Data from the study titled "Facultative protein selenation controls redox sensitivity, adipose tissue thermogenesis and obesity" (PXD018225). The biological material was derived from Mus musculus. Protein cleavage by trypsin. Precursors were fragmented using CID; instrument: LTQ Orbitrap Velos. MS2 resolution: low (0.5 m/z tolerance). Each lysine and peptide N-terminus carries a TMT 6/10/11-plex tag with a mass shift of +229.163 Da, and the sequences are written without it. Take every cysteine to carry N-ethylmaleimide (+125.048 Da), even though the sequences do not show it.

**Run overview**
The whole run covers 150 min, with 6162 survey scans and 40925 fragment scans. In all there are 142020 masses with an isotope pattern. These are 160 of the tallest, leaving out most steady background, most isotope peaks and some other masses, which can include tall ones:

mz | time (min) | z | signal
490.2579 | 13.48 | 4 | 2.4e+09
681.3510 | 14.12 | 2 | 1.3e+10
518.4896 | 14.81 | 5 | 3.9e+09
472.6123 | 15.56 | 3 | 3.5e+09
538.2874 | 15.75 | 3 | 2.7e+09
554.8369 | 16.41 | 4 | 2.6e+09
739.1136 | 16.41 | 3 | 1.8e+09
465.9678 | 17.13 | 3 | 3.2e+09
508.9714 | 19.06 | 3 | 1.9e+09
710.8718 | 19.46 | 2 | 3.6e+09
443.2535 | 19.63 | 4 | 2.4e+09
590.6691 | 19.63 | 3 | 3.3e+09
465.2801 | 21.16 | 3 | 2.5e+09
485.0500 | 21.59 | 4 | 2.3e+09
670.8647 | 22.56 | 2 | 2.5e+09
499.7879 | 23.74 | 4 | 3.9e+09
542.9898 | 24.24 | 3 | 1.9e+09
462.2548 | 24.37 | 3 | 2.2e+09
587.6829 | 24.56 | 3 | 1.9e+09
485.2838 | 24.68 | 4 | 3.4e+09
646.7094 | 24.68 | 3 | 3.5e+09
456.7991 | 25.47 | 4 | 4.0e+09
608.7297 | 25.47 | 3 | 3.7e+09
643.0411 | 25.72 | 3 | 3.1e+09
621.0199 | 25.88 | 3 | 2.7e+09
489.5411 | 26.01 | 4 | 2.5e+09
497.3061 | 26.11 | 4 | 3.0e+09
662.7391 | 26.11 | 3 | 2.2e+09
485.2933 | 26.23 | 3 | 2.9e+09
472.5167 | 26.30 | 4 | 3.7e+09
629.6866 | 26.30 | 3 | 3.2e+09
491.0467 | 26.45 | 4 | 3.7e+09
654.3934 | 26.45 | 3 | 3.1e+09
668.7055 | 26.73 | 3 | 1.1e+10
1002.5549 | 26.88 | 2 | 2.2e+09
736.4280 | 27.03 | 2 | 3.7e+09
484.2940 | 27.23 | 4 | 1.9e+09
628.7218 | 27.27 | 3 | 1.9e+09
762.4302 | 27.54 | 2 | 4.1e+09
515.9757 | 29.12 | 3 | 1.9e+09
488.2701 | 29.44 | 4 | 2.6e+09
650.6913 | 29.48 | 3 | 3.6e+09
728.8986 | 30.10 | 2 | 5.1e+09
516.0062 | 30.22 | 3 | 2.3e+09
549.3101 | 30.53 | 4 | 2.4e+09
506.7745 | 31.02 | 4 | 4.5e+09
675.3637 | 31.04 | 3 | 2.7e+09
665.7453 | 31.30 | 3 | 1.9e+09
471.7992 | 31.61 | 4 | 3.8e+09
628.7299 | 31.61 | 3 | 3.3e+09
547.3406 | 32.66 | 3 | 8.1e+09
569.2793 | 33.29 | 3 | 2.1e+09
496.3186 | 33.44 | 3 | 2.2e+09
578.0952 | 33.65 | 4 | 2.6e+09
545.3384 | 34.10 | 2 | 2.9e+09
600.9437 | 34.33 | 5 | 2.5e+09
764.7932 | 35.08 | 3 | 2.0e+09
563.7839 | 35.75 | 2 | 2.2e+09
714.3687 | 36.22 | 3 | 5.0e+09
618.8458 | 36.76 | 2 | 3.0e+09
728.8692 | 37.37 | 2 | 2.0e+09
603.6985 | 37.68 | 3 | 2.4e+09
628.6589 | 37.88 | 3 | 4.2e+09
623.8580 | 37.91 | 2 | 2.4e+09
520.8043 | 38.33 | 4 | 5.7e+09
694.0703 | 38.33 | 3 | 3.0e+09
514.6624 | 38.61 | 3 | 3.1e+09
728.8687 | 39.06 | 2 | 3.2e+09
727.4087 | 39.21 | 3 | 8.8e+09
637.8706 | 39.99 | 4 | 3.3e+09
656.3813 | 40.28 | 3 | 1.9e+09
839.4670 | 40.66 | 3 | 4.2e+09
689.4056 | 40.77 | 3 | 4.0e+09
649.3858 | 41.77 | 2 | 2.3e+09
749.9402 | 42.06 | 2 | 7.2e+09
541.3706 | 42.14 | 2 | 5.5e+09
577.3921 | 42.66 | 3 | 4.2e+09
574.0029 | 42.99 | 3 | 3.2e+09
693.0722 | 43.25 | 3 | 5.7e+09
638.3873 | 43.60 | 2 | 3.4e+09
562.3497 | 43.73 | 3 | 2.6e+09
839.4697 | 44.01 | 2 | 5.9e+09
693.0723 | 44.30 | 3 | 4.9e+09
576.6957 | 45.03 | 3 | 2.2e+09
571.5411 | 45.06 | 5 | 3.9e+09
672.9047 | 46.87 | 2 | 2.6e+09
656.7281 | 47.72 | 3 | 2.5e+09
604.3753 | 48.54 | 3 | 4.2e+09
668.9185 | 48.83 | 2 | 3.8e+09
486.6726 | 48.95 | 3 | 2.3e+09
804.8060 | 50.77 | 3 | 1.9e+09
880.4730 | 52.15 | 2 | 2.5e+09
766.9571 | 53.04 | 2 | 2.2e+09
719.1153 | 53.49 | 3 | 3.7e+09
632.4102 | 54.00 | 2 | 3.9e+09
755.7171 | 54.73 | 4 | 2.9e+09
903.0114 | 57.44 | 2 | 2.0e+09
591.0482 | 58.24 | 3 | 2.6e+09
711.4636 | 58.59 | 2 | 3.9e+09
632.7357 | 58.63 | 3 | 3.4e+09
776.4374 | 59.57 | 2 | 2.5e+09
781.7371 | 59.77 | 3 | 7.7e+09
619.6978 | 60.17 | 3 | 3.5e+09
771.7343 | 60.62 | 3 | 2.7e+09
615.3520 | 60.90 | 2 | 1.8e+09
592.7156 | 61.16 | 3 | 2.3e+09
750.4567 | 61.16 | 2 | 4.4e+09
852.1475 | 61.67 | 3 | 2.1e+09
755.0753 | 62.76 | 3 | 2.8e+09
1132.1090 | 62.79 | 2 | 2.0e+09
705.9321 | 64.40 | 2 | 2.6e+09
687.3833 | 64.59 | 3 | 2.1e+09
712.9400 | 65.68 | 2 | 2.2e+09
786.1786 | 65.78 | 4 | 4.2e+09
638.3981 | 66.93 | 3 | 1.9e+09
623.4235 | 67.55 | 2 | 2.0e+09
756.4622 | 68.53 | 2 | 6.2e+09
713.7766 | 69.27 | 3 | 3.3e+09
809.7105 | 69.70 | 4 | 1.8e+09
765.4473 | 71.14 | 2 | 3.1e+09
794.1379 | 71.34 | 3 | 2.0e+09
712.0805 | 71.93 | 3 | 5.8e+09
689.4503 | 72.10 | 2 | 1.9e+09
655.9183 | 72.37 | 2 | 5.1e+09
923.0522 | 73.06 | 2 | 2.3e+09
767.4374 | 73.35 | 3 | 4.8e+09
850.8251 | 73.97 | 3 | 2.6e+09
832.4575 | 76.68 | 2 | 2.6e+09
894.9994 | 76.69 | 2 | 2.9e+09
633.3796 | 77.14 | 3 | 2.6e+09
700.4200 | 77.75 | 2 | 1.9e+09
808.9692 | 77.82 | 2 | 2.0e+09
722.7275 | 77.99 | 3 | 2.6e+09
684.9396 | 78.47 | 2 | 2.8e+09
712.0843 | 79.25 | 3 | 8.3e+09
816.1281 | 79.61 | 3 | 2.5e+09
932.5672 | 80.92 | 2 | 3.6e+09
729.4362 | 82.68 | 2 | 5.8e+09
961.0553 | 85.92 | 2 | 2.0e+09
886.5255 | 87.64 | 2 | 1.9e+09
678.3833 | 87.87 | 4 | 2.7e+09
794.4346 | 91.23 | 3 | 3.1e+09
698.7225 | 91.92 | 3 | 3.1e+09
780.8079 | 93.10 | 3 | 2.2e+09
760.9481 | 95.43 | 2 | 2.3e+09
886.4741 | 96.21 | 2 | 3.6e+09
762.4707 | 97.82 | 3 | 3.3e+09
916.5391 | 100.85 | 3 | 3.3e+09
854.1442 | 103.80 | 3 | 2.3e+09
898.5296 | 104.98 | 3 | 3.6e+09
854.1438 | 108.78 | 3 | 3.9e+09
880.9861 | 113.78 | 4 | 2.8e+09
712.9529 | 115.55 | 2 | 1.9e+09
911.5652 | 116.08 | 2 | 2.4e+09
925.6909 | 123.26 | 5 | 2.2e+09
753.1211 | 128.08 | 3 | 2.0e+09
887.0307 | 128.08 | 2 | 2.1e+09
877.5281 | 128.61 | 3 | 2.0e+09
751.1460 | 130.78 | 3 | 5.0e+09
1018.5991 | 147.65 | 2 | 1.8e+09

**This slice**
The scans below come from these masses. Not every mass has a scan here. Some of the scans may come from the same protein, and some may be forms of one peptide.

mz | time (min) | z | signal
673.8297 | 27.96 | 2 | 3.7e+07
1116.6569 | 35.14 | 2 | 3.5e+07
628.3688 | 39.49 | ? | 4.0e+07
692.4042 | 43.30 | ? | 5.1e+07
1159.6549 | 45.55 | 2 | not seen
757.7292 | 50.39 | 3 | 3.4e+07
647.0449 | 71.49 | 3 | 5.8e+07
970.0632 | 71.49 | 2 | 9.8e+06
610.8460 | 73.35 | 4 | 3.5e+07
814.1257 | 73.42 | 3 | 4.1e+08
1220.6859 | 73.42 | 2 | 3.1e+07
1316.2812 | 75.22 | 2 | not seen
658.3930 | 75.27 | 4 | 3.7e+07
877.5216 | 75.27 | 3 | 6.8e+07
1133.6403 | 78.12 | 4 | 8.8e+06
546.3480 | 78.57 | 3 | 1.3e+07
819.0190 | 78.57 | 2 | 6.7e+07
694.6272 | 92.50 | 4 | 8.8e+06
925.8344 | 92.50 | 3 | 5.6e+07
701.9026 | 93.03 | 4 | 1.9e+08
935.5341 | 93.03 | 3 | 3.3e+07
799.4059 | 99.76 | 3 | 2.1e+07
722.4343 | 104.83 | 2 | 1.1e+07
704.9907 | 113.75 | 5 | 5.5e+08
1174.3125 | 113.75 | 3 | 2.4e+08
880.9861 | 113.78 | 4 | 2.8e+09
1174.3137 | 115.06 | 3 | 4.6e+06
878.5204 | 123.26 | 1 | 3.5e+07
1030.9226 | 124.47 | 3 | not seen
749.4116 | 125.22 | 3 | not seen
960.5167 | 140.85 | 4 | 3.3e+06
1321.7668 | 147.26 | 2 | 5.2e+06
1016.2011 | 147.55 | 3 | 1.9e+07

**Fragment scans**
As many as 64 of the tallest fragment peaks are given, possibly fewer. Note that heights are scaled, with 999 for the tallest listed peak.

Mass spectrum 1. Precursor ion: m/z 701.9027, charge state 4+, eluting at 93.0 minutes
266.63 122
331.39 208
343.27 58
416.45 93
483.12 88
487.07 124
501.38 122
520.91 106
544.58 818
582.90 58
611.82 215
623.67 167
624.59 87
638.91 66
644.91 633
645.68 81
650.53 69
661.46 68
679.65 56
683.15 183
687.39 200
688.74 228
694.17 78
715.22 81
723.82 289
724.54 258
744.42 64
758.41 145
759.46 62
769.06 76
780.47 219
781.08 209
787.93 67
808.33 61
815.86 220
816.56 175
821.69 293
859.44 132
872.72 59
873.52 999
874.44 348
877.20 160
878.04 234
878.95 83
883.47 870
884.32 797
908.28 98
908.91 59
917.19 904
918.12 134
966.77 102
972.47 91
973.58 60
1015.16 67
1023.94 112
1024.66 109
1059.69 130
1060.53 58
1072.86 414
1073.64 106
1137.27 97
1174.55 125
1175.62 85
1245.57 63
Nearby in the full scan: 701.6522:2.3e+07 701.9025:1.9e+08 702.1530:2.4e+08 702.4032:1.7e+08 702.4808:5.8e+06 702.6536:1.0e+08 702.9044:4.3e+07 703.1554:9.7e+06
Assignments: 661.46 y3, 331.39 y3^2+, 520.91 y9^3+, 544.58 y10^3+, 582.90 y11^3+, 917.19 y12^2+, 611.82 y12^3+, 966.77 y13^2+, 644.91 y13^3+, 1023.94 y14^2+, 683.15 y14^3+, 769.06 y16^3+, 787.93 y17^3+, 821.69 y18^3+, 343.27 b1, 501.38 b3, 687.39 b4, 758.41 b5, 972.47 b7, 1174.55 b9, 1245.57 b10, 1072.86 b16^2+, 1137.27 b17^2+, 873.52 b6 or y11^2+, 1059.69 y15^2+ or b8, 973.58 b7 isotope, 1175.62 b9 isotope
Match: LTGWADVSDALAELKDEKR
Chance of being right: 0.99
Protein: Solute carrier family 2, facilitated glucose transporter member 4 (Slc2a4, P14142)

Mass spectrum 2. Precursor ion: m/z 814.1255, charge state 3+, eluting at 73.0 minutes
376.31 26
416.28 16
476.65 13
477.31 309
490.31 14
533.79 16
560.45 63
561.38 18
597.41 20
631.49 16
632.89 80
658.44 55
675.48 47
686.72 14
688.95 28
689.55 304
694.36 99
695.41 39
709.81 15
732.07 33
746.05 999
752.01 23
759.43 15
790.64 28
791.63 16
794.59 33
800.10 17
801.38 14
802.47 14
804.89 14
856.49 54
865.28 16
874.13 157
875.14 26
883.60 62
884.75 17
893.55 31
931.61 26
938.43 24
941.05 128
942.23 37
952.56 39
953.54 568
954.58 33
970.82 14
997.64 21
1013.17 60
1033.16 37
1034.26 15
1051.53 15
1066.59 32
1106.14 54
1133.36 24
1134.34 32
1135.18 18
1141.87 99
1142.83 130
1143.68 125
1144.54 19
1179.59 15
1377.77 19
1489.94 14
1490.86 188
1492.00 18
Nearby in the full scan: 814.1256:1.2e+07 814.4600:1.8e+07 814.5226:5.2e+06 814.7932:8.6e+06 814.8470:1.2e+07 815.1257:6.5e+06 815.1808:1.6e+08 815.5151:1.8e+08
Assignments: 376.31 y1, 560.45 y3, 675.48 y4, 790.64 y5, 752.01 y9^2+, 874.13 y11^2+, 931.61 y12^2+, 1013.17 y13^2+, 694.36 b3, 938.43 b5, 883.60 b10^2+, 941.05 b11^2+, 997.64 b12^2+, 1033.16 b13^2+, 658.44 y4-NH3, 561.38 y3 isotope, 791.63 y5 isotope
Match: WYDLMIQNKDDLAK
Chance of being right: 0.99
Protein: Succinate-semialdehyde dehydrogenase, mitochondrial (Aldh5a1, Q8BWF0)

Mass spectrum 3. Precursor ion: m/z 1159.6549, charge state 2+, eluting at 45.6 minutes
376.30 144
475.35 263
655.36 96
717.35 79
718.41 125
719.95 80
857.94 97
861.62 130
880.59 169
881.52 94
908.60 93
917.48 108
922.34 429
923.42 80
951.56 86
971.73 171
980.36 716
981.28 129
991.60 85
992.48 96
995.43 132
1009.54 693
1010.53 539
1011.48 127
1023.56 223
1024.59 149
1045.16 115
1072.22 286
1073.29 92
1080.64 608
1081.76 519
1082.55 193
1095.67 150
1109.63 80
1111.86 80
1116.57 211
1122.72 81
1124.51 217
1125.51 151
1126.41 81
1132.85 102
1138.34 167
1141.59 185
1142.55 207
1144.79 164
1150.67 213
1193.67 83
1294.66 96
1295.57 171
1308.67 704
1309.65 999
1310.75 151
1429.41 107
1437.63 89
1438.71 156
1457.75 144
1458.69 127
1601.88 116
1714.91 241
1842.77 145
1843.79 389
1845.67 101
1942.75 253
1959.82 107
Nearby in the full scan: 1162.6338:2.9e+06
Assignments: 376.30 y1, 475.35 y2, 717.35 y4, 880.59 y5, 1009.54 y6, 1124.51 y7, 1294.66 y9, 1457.75 y10, 951.56 y12^2+, 980.36 y13^2+, 1023.56 b5, 1080.64 b6, 1193.67 b7, 1308.67 b8, 1437.63 b9, 922.34 b12^2+, 991.60 y6-H2O, 992.48 y6-NH3, 881.52 y5 isotope, 1010.53 y6 isotope, 1024.59 b5 isotope, 1081.76 b6 isotope, 1125.51 y7 isotope, 1458.69 y10 isotope
Match: EGSKYGIDEYLEVK isolated at M+1
Chance of being right: 0.99
Protein: Succinate-semialdehyde dehydrogenase, mitochondrial (Aldh5a1, Q8BWF0)

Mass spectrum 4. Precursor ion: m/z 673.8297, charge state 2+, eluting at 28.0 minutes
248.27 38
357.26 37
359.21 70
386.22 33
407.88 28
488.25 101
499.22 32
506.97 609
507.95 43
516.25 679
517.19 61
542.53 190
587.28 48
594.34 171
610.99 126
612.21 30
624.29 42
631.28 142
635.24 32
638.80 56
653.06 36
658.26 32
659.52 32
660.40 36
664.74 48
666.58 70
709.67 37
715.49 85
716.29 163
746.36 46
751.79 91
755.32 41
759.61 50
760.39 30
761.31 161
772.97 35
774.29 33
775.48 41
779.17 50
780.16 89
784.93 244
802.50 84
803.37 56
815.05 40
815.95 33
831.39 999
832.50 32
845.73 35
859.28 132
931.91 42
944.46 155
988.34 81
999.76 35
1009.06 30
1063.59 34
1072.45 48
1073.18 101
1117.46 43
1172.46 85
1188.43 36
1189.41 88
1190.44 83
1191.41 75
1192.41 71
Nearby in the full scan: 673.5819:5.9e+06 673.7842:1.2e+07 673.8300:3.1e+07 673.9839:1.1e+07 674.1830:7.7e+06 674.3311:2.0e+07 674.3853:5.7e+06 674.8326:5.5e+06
Assignments: 516.25 y3, 631.28 y4, 859.28 y6, 988.34 y7, 359.21 b1, 488.25 b2, 587.28 b3, 716.29 b4, 831.39 b5, 944.46 b6, 1172.46 b7, 386.22 y2-NH3, 499.22 y3-NH3, 517.19 y3 isotope, 832.50 b5 isotope
Match: EEVEDLCR
Chance of being right: 0.99
Protein: Delta-1-pyrroline-5-carboxylate synthase (Aldh18a1, Q9Z110)

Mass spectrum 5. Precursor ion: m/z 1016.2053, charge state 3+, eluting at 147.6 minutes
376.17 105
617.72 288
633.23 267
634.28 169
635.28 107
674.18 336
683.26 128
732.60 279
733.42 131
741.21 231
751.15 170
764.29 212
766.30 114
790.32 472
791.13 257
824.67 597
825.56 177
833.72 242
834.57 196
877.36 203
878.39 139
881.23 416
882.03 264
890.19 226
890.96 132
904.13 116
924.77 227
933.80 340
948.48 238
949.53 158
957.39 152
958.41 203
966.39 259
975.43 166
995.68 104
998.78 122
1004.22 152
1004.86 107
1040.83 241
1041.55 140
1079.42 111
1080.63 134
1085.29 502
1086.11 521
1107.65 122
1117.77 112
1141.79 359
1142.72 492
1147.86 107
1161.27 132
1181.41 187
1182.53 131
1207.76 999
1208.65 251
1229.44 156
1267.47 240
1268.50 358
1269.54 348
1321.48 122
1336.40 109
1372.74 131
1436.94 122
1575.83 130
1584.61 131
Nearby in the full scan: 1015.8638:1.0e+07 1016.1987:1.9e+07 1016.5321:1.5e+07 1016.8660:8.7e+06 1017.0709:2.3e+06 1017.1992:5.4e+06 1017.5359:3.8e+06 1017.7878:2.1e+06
Assignments: 633.23 y4, 764.29 y5, 877.36 y6, 1079.42 y8, 1267.47 y10, 376.17 b5^2+, 732.60 b13^2+, 790.32 b14^2+, 833.72 b15^2+, 890.19 b16^2+, 933.80 b17^2+, 1085.29 b20^2+, 1141.79 b21^2+, 1321.48 b23^2+, 824.67 b15-H2O^2+, 881.23 b16-H2O^2+, 924.77 b17-H2O^2+, 1040.83 b19-H2O^2+, 948.48 y7 or y16^2+, 878.39 y6 isotope
Match: LGTLHGGLTATLVDSISTMALMCTER isolated at M+1
Chance of being right: 0.90
Protein: Acyl-coenzyme A thioesterase 13 (Acot13, Q9CQR4)

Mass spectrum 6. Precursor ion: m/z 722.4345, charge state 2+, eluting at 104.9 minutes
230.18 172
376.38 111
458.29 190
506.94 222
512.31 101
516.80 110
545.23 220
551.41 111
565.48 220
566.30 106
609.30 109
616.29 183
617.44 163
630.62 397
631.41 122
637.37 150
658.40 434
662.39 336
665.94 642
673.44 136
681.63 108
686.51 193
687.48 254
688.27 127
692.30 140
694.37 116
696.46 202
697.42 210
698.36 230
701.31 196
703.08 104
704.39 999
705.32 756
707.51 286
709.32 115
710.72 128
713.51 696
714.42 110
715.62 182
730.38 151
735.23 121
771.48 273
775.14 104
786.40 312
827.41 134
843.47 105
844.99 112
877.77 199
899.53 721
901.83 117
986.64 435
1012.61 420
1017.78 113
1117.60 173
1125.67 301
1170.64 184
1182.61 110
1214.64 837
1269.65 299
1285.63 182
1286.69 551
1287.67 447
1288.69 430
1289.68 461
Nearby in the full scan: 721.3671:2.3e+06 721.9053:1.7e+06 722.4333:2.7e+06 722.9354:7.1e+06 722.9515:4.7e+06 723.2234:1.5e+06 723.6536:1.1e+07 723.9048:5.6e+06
Assignments: 673.44 y6, 786.40 y7, 899.53 y8, 986.64 y9, 1117.60 y10, 458.29 b2, 658.40 b4, 771.48 b5, 1012.61 b7, 1125.67 b8, 1182.61 b9, 1269.65 b10, 545.23 b3 or y5, 713.51 prec-H2O^2+
Match: PMSLLQLLGSR
Chance of being right: 0.99
Protein: Solute carrier family 2, facilitated glucose transporter member 4 (Slc2a4, P14142)

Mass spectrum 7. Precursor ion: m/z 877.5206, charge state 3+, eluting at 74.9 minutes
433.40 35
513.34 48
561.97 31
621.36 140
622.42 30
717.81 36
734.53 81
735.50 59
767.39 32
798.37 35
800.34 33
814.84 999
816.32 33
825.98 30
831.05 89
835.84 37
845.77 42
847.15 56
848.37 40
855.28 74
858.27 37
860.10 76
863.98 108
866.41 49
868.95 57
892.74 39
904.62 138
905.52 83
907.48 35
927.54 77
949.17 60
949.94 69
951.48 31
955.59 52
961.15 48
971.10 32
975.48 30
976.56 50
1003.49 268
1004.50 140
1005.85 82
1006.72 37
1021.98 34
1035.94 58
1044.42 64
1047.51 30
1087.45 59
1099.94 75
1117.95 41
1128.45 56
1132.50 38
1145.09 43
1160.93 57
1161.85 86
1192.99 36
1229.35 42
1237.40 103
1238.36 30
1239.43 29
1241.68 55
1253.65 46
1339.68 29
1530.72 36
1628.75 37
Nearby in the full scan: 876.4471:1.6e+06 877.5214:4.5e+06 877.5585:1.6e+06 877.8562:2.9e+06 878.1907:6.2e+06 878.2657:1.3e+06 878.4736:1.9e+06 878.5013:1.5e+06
Assignments: 814.84 y11^2+, 863.98 y12^2+, 949.17 y14^2+, 1005.85 y15^2+, 621.36 b3, 734.53 b4, 904.62 b6, 1003.49 b7, 622.42 b3 isotope, 905.52 b6 isotope, 1004.50 b7 isotope
Match: LYDILGVPPGASENELKK
Chance of being right: 0.99
Protein: DnaJ homolog subfamily A member 2 (Dnaja2, Q9QYJ0)

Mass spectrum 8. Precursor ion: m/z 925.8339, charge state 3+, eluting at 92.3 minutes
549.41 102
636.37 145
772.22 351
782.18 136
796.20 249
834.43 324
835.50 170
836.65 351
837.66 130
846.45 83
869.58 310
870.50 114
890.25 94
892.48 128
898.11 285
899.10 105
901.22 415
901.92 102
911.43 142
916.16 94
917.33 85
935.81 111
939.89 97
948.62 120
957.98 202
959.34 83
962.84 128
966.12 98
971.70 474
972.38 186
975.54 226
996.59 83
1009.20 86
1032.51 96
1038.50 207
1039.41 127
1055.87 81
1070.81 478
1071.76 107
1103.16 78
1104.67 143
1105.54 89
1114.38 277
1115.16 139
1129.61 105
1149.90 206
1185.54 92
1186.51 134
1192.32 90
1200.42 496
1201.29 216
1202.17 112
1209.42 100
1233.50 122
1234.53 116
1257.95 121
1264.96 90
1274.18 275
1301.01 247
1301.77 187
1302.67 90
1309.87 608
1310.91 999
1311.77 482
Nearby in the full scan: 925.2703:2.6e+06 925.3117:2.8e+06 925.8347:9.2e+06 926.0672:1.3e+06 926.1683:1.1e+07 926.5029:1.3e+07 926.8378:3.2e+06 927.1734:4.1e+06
Assignments: 834.43 y8, 1038.50 y10, 1185.54 y11, 772.22 y12^2+, 836.65 y13^2+, 901.22 y14^2+, 1070.81 y17^2+, 1114.38 y18^2+, 1149.90 y19^2+, 1200.42 y20^2+, 549.41 b3, 636.37 b4, 846.45 b6, 975.54 b7, 1104.67 b8, 1233.50 b9, 796.20 b10^2+, 869.58 b11^2+, 898.11 b12^2+, 971.70 b13^2+, 1055.87 b15^2+, 1257.95 b19^2+, 835.50 y8 isotope, 1039.41 y10 isotope, 1105.54 b8 isotope, 1234.53 b9 isotope
Match: FTASPLEEEKFGFPAFSGISR
Chance of being right: 0.99
Protein: Biliverdin reductase A (Blvra, Q9CY64)

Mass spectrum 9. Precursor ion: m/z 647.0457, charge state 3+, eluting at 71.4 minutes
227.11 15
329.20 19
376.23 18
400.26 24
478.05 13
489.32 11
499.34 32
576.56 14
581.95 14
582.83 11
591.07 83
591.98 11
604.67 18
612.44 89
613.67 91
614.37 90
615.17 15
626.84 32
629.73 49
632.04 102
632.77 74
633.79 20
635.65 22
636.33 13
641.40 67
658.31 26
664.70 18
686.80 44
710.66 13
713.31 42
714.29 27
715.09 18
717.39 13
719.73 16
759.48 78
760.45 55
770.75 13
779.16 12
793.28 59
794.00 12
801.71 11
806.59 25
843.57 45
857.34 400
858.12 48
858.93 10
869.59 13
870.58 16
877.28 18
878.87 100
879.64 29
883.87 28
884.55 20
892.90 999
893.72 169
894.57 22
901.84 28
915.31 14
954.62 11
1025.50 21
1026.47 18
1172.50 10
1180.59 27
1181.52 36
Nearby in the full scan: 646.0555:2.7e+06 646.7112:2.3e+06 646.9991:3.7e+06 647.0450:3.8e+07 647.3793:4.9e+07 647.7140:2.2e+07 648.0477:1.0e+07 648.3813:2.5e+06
Assignments: 713.31 y7, 1180.59 y11, 591.07 y11^2+, 400.26 b2, 499.34 b3, 612.44 b4, 759.48 b5, 613.67 b9^2+, 793.28 b13^2+, 857.34 b14^2+, 892.90 b15^2+
Match: VAVLFPTLRPGGFQAH
Chance of being right: 0.99
Protein: Sequestosome-1 (Sqstm1, Q64337)

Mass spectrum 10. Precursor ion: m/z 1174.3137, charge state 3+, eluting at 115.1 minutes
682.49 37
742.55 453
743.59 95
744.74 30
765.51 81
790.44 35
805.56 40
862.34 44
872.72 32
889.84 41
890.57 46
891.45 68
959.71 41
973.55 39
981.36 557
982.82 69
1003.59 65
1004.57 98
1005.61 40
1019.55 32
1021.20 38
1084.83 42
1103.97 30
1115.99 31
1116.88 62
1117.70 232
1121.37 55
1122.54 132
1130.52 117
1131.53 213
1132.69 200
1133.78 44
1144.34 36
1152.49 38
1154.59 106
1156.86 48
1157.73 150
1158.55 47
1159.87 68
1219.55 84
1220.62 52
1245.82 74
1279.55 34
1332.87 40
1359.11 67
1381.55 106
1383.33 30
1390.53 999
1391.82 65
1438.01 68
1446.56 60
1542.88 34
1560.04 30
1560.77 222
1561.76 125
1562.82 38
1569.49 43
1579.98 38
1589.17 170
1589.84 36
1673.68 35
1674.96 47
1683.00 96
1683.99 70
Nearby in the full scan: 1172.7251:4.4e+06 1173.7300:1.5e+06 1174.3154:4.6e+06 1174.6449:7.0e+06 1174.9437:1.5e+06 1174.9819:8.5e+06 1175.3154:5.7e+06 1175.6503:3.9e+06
Assignments: 742.55 y4, 981.36 y14^2+, 1130.52 y17^2+, 1438.01 y23^2+, 1589.17 y27^2+, 805.56 b7, 1019.55 b9, 1390.53 b24^2+, 1391.82 y10-H2O, 1560.77 b14 or y26^2+, 743.59 y4 isotope
Match: DGSASGTTLLEALDCILPPTRPTDKPLR
Chance of being right: 0.90
Protein: Elongation factor 1-alpha 1 (Eef1a1, P10126)

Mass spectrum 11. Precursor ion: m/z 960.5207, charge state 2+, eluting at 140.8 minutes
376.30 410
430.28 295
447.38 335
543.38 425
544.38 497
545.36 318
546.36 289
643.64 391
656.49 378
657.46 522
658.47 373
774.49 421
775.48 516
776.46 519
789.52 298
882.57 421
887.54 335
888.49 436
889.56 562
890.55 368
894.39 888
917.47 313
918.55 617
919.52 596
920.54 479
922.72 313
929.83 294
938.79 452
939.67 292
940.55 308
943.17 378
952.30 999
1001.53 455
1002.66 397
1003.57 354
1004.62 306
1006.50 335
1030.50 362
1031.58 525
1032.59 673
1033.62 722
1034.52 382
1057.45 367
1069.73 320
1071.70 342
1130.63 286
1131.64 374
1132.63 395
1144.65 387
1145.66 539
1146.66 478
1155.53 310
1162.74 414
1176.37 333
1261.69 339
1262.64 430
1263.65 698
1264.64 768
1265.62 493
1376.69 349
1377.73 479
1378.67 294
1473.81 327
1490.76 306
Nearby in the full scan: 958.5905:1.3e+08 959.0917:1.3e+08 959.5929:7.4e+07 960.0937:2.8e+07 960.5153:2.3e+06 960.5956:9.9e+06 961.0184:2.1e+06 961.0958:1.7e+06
Assignments: -
Match: no peptide assigned

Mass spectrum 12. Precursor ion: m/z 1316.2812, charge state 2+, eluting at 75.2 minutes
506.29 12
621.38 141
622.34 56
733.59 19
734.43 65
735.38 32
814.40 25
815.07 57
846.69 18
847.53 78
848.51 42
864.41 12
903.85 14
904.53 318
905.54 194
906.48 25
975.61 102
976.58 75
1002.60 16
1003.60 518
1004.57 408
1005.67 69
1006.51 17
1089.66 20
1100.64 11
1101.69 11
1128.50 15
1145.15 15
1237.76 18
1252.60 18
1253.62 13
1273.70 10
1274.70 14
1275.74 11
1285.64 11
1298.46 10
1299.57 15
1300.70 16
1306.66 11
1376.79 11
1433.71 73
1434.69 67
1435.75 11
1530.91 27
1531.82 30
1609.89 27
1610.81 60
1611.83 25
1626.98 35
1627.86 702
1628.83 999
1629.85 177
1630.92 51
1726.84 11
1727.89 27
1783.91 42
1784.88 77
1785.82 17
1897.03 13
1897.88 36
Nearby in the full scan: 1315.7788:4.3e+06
Assignments: 975.61 y4, 1089.66 y5, 1376.79 y8, 1433.71 y9, 1530.91 y10, 1627.86 y11, 814.40 y11^2+, 1783.91 y13, 506.29 b2, 621.38 b3, 734.43 b4, 847.53 b5, 904.53 b6, 1003.60 b7, 1100.64 b8, 1784.88 b15, 1897.88 b16, 1609.89 y11-H2O, 1610.81 y11-NH3, 622.34 b3 isotope, 735.38 b4 isotope, 848.51 b5 isotope, 905.54 b6 isotope, 976.58 y4 isotope, 1004.57 b7 isotope, 1434.69 y9 isotope, 1531.82 y10 isotope, 1611.83 y11-NH3 isotope, 1785.82 b15 isotope
Match: LYDILGVPPGASENELKK isolated at M+1
Chance of being right: 0.99
Protein: DnaJ homolog subfamily A member 2 (Dnaja2, Q9QYJ0)

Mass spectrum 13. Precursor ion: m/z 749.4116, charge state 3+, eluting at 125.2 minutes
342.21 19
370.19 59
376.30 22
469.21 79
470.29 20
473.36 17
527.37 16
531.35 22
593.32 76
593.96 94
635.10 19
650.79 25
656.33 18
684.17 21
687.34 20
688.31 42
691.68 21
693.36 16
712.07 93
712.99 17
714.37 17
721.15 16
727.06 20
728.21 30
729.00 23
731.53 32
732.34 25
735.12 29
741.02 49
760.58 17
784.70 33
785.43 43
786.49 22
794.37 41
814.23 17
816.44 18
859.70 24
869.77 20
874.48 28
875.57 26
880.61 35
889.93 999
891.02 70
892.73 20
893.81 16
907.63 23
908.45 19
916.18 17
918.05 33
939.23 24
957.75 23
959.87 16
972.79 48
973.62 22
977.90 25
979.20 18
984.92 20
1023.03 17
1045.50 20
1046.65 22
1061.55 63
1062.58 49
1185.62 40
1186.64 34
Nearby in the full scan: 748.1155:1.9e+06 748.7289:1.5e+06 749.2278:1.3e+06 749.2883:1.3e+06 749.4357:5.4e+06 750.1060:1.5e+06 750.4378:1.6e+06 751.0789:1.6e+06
Assignments: 874.48 y7, 1185.62 y10, 593.32 y10^2+, 731.53 y12^2+, 785.43 b5, 1061.55 b7, 786.49 b5 isotope, 1062.58 b7 isotope, 1186.64 y10 isotope
Match: SLLLEFEPDVEDTLLQR
Chance of being right: 0.90
Protein: Ras-associating and dilute domain-containing protein (Radil, Q69Z89)

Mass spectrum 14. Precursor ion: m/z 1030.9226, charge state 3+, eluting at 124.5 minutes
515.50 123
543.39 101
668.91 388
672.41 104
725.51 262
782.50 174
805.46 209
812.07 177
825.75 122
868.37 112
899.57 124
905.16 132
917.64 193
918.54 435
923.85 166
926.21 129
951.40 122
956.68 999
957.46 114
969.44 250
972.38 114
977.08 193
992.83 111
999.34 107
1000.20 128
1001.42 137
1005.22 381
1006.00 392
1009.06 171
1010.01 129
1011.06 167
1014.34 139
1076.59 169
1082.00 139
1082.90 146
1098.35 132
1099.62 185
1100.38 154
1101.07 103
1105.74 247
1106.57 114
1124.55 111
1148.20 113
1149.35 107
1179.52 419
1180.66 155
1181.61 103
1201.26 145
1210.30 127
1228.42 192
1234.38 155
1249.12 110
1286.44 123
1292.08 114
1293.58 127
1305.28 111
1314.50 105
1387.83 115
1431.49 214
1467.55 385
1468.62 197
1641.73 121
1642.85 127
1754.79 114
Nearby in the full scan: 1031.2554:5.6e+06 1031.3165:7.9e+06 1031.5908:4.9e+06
Assignments: 868.37 y8, 969.44 y9, 1179.52 y11, 1293.58 y12, 1641.73 y16, 1754.79 y17, 1210.30 y21^2+, 1387.83 y24^2+, 543.39 b3, 672.41 b4, 668.91 b8^2+, 725.51 b9^2+, 782.50 b11^2+, 899.57 b13^2+, 956.68 b14^2+, 1005.22 b15^2+, 951.40 y9-H2O, 515.50 b5^2+ or a3, 1180.66 y11 isotope, 1642.85 y16 isotope
Match: SLIEKPPILGGSFNPITGTMLSGFR
Chance of being right: 0.99
Protein: Mediator of RNA polymerase II transcription subunit 19 (Med19, Q8C1S0)

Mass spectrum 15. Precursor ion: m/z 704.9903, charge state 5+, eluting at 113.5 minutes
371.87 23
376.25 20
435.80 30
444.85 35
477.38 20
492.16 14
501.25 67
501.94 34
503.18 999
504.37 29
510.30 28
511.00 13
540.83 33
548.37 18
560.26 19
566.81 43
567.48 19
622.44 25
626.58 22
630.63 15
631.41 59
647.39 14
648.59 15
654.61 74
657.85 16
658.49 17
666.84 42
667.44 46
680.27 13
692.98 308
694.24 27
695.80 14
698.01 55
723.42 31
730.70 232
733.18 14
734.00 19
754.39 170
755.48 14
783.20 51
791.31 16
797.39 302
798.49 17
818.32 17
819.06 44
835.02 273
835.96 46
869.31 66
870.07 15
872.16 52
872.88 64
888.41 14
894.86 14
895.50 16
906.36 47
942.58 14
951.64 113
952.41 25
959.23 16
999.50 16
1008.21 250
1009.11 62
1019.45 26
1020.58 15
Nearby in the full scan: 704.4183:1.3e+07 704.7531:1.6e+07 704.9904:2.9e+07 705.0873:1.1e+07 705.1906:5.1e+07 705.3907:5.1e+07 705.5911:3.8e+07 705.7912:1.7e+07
Assignments: 692.98 y15^3+, 730.70 y16^3+, 797.39 y18^3+, 835.02 y19^3+, 1019.45 b9, 951.64 b16^2+, 1008.21 b17^2+, 754.39 y17^3+ or y11^2+, 1020.58 b9 isotope
Match: DGSASGTTLLEALDCILPPTRPTDKPLR
Chance of being right: 0.90
Protein: Elongation factor 1-alpha 1 (Eef1a1, P10126)

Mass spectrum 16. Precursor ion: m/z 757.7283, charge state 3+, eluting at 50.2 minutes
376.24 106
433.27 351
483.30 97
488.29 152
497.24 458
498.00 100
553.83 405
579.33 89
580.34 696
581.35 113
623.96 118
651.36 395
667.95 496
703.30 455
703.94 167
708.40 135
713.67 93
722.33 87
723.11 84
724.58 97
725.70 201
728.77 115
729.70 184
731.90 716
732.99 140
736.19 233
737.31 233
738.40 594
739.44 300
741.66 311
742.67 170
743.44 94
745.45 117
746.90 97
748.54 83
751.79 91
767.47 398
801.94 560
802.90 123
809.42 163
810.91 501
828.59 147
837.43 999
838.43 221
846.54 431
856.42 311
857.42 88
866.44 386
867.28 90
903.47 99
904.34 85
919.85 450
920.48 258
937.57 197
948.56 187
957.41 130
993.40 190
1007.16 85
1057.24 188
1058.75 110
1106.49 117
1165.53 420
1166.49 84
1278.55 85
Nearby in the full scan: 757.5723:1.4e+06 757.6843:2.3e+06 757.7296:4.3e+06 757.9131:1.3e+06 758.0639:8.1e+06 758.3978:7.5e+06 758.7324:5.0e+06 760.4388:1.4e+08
Assignments: 376.24 y1, 433.27 y2, 580.34 y3, 651.36 y4, 738.40 y5, 809.42 y6, 866.44 y7, 937.57 y8, 1165.53 y9, 1278.55 y10, 708.40 y11^2+, 957.41 y15^2+, 856.42 b5, 993.40 b6, 497.24 b6^2+, 1106.49 b7, 553.83 b7^2+, 667.95 b8^2+, 703.30 b9^2+, 731.90 b10^2+, 767.47 b11^2+, 810.91 b12^2+, 846.54 b13^2+, 919.85 b14^2+, 488.29 b2-NH3, 737.31 b4-H2O, 801.94 b12-H2O^2+, 837.43 b13-H2O^2+, 948.56 b15^2+ or y15-H2O^2+, 751.79 prec-H2O^3+, 581.35 y3 isotope, 739.44 y5 isotope, 857.42 b5 isotope, 867.28 y7 isotope, 1166.49 y9 isotope
Match: QFSYTHICAGASAFGK
Chance of being right: 0.99
Protein: Electron transfer flavoprotein subunit alpha, mitochondrial (Etfa, Q99LC5)

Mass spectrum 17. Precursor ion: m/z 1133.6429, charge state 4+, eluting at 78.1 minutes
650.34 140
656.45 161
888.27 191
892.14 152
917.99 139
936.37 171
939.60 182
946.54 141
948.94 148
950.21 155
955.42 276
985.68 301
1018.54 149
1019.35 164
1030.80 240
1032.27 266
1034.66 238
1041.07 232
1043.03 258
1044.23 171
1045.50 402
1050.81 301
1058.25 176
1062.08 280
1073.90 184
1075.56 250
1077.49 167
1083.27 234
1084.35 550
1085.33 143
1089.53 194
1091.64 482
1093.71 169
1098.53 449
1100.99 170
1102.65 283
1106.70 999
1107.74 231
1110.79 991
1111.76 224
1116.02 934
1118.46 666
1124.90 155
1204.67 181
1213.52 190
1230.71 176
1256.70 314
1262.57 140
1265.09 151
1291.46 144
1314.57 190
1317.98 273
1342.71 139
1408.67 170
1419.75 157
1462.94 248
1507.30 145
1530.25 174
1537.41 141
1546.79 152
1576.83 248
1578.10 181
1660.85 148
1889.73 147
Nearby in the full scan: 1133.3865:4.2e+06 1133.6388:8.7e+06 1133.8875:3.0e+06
Assignments: -
Match: no confident match

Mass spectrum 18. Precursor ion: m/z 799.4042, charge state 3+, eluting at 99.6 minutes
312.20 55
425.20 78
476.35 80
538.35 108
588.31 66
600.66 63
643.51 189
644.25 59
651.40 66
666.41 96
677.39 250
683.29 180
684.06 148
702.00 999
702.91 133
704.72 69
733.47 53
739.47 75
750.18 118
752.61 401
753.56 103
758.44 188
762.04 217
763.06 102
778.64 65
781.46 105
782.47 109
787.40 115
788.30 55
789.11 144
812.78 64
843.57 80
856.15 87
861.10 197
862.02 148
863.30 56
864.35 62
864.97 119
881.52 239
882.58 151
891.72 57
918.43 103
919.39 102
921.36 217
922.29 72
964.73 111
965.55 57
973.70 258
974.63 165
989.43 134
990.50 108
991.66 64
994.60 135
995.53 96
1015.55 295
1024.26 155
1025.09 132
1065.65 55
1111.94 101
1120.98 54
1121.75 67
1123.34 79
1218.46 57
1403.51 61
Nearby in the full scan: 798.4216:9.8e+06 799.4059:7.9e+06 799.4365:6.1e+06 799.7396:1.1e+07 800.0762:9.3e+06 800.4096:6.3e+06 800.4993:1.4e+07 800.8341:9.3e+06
Assignments: 312.20 y2, 425.20 y3, 538.35 y4, 651.40 y5, 752.61 y6, 881.52 y7, 994.60 y8, 1065.65 y9, 918.43 b5, 989.43 b6, 666.41 b8^2+, 702.00 b9^2+, 758.44 b10^2+, 1111.94 b16^2+, 753.56 y6 isotope, 882.58 y7 isotope, 995.53 y8 isotope
Match: CEYPAACNALETLLIHR
Chance of being right: 0.99
Protein: Delta-1-pyrroline-5-carboxylate synthase (Aldh18a1, Q9Z110)

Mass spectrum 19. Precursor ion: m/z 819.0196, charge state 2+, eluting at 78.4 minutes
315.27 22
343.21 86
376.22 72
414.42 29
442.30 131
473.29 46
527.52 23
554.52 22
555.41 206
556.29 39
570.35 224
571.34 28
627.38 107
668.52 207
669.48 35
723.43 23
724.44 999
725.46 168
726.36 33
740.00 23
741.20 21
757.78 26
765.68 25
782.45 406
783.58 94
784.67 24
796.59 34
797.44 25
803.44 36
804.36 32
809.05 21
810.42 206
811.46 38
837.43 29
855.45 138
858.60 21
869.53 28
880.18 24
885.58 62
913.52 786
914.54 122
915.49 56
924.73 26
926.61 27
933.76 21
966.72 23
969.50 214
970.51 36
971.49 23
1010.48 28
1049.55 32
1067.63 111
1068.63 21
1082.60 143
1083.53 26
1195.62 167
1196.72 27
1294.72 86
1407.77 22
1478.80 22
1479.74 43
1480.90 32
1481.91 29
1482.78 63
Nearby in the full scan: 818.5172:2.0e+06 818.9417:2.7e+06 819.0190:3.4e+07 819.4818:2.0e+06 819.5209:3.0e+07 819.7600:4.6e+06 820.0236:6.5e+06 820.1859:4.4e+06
Assignments: 376.22 y1, 473.29 y2, 570.35 y3, 627.38 y4, 724.44 y5, 855.45 y6, 969.50 y7, 1082.60 y8, 1195.62 y9, 1294.72 y10, 343.21 b1, 442.30 b2, 555.41 b3, 668.52 b4, 782.45 b5, 913.52 b6, 1010.48 b7, 1067.63 b8, 837.43 y6-H2O, 1049.55 b8-H2O, 315.27 a1, 414.42 a2, 527.52 a3, 885.58 a6, 556.29 b3 isotope, 571.34 y3 isotope, 669.48 b4 isotope, 725.46 y5 isotope, 783.58 b5 isotope, 914.54 b6 isotope, 970.51 y7 isotope, 1068.63 b8 isotope, 1083.53 y8 isotope, 1196.72 y9 isotope
Match: LVLLNMPGPPK
Chance of being right: 0.99
Protein: Solute carrier family 12 member 4 (Slc12a4, Q9JIS8) (or a close relative)

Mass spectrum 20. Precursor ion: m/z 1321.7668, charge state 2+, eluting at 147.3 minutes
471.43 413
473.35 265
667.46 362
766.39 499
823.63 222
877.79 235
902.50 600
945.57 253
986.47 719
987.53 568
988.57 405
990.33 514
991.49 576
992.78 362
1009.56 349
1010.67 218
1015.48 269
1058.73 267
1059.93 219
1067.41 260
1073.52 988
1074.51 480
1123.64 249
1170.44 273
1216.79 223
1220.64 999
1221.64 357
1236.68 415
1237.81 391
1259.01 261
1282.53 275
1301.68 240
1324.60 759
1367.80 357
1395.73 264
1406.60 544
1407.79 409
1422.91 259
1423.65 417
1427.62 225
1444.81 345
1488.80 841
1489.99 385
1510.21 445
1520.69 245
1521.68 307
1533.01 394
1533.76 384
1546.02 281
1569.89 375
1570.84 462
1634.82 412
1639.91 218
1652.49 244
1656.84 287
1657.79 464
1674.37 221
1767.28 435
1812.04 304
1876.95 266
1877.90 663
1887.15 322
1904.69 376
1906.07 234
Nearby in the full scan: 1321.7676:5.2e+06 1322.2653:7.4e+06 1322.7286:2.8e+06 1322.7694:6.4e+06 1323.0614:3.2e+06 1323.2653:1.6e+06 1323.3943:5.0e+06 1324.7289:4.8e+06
Assignments: 986.47 y7, 1073.52 y8, 1220.64 y9, 1406.60 y10, 1520.69 y11, 1876.95 y15, 667.46 b4, 766.39 b5, 823.63 b6, 1009.56 b8, 1236.68 b10, 1422.91 b11, 1569.89 b12, 1656.84 b13, 991.49 b8-H2O, 1639.91 b13-NH3, 987.53 y7 isotope, 1010.67 b8 isotope, 1074.51 y8 isotope, 1221.64 y9 isotope, 1237.81 b10 isotope, 1407.79 y10 isotope
Match: QIPVVGSVLNWFSPVQASQK
Chance of being right: 0.99
Protein: Pyridoxal-dependent decarboxylase domain-containing protein 1 (Pdxdc1, Q99K01)

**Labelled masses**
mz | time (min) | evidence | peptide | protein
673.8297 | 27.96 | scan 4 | EEVEDLCR | Aldh18a1
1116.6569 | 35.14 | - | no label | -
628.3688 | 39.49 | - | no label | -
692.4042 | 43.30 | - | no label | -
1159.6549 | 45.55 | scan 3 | EGSKYGIDEYLEVK isolated at M+1 | Aldh5a1
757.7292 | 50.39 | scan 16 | QFSYTHICAGASAFGK | Etfa
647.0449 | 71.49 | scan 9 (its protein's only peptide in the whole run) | VAVLFPTLRPGGFQAH | Sqstm1 (rests on one peptide)
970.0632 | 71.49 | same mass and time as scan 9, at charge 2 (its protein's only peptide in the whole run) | VAVLFPTLRPGGFQAH | Sqstm1 (rests on one peptide)
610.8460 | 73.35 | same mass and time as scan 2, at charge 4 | WYDLMIQNKDDLAK | Aldh5a1
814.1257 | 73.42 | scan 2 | WYDLMIQNKDDLAK | Aldh5a1
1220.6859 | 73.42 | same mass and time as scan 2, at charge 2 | WYDLMIQNKDDLAK | Aldh5a1
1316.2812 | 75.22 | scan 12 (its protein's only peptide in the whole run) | LYDILGVPPGASENELKK isolated at M+1 | Dnaja2 (rests on one peptide)
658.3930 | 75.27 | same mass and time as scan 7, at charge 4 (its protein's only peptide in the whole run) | LYDILGVPPGASENELKK | Dnaja2 (rests on one peptide)
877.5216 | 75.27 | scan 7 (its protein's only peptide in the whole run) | LYDILGVPPGASENELKK | Dnaja2 (rests on one peptide)
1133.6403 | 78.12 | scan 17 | no label | -
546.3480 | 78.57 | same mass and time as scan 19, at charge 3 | LVLLNMPGPPK | Slc12a4 (or a close relative)
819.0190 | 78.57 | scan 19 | LVLLNMPGPPK | Slc12a4 (or a close relative)
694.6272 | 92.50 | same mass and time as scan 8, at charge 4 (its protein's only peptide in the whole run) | FTASPLEEEKFGFPAFSGISR | Blvra (rests on one peptide)
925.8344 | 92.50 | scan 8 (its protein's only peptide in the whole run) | FTASPLEEEKFGFPAFSGISR | Blvra (rests on one peptide)
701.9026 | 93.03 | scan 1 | LTGWADVSDALAELKDEKR | Slc2a4
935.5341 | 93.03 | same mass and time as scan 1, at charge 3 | LTGWADVSDALAELKDEKR | Slc2a4
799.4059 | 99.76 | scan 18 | CEYPAACNALETLLIHR | Aldh18a1
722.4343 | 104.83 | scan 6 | PMSLLQLLGSR | Slc2a4
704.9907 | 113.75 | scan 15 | DGSASGTTLLEALDCILPPTRPTDKPLR | Eef1a1
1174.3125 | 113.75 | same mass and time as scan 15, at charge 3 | DGSASGTTLLEALDCILPPTRPTDKPLR | Eef1a1
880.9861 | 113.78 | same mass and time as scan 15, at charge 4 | DGSASGTTLLEALDCILPPTRPTDKPLR | Eef1a1
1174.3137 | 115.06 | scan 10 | DGSASGTTLLEALDCILPPTRPTDKPLR | Eef1a1
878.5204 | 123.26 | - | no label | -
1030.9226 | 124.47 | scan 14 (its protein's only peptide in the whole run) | SLIEKPPILGGSFNPITGTMLSGFR | Med19 (rests on one peptide)
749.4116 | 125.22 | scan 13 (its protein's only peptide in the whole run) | SLLLEFEPDVEDTLLQR | Radil (rests on one peptide)
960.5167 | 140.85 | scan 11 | no label | -
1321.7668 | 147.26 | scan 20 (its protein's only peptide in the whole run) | QIPVVGSVLNWFSPVQASQK | Pdxdc1 (rests on one peptide)
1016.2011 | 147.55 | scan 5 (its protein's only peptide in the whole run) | LGTLHGGLTATLVDSISTMALMCTER isolated at M+1 | Acot13 (rests on one peptide)

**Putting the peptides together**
- Scans 1 and 6: 2 peptides of Solute carrier family 2, facilitated glucose transporter member 4 (Slc2a4, P14142). These scans cover residues 247-265 and 272-282 of its 509 residues.
- Scans 2 and 3: 2 peptides of Succinate-semialdehyde dehydrogenase, mitochondrial (Aldh5a1, Q8BWF0). These scans cover residues 115-128 and 503-516 of its 523 residues.
- Scans 4 and 18: 2 peptides of Delta-1-pyrroline-5-carboxylate synthase (Aldh18a1, Q9Z110). These scans cover residues 540-547 and 606-622 of its 795 residues.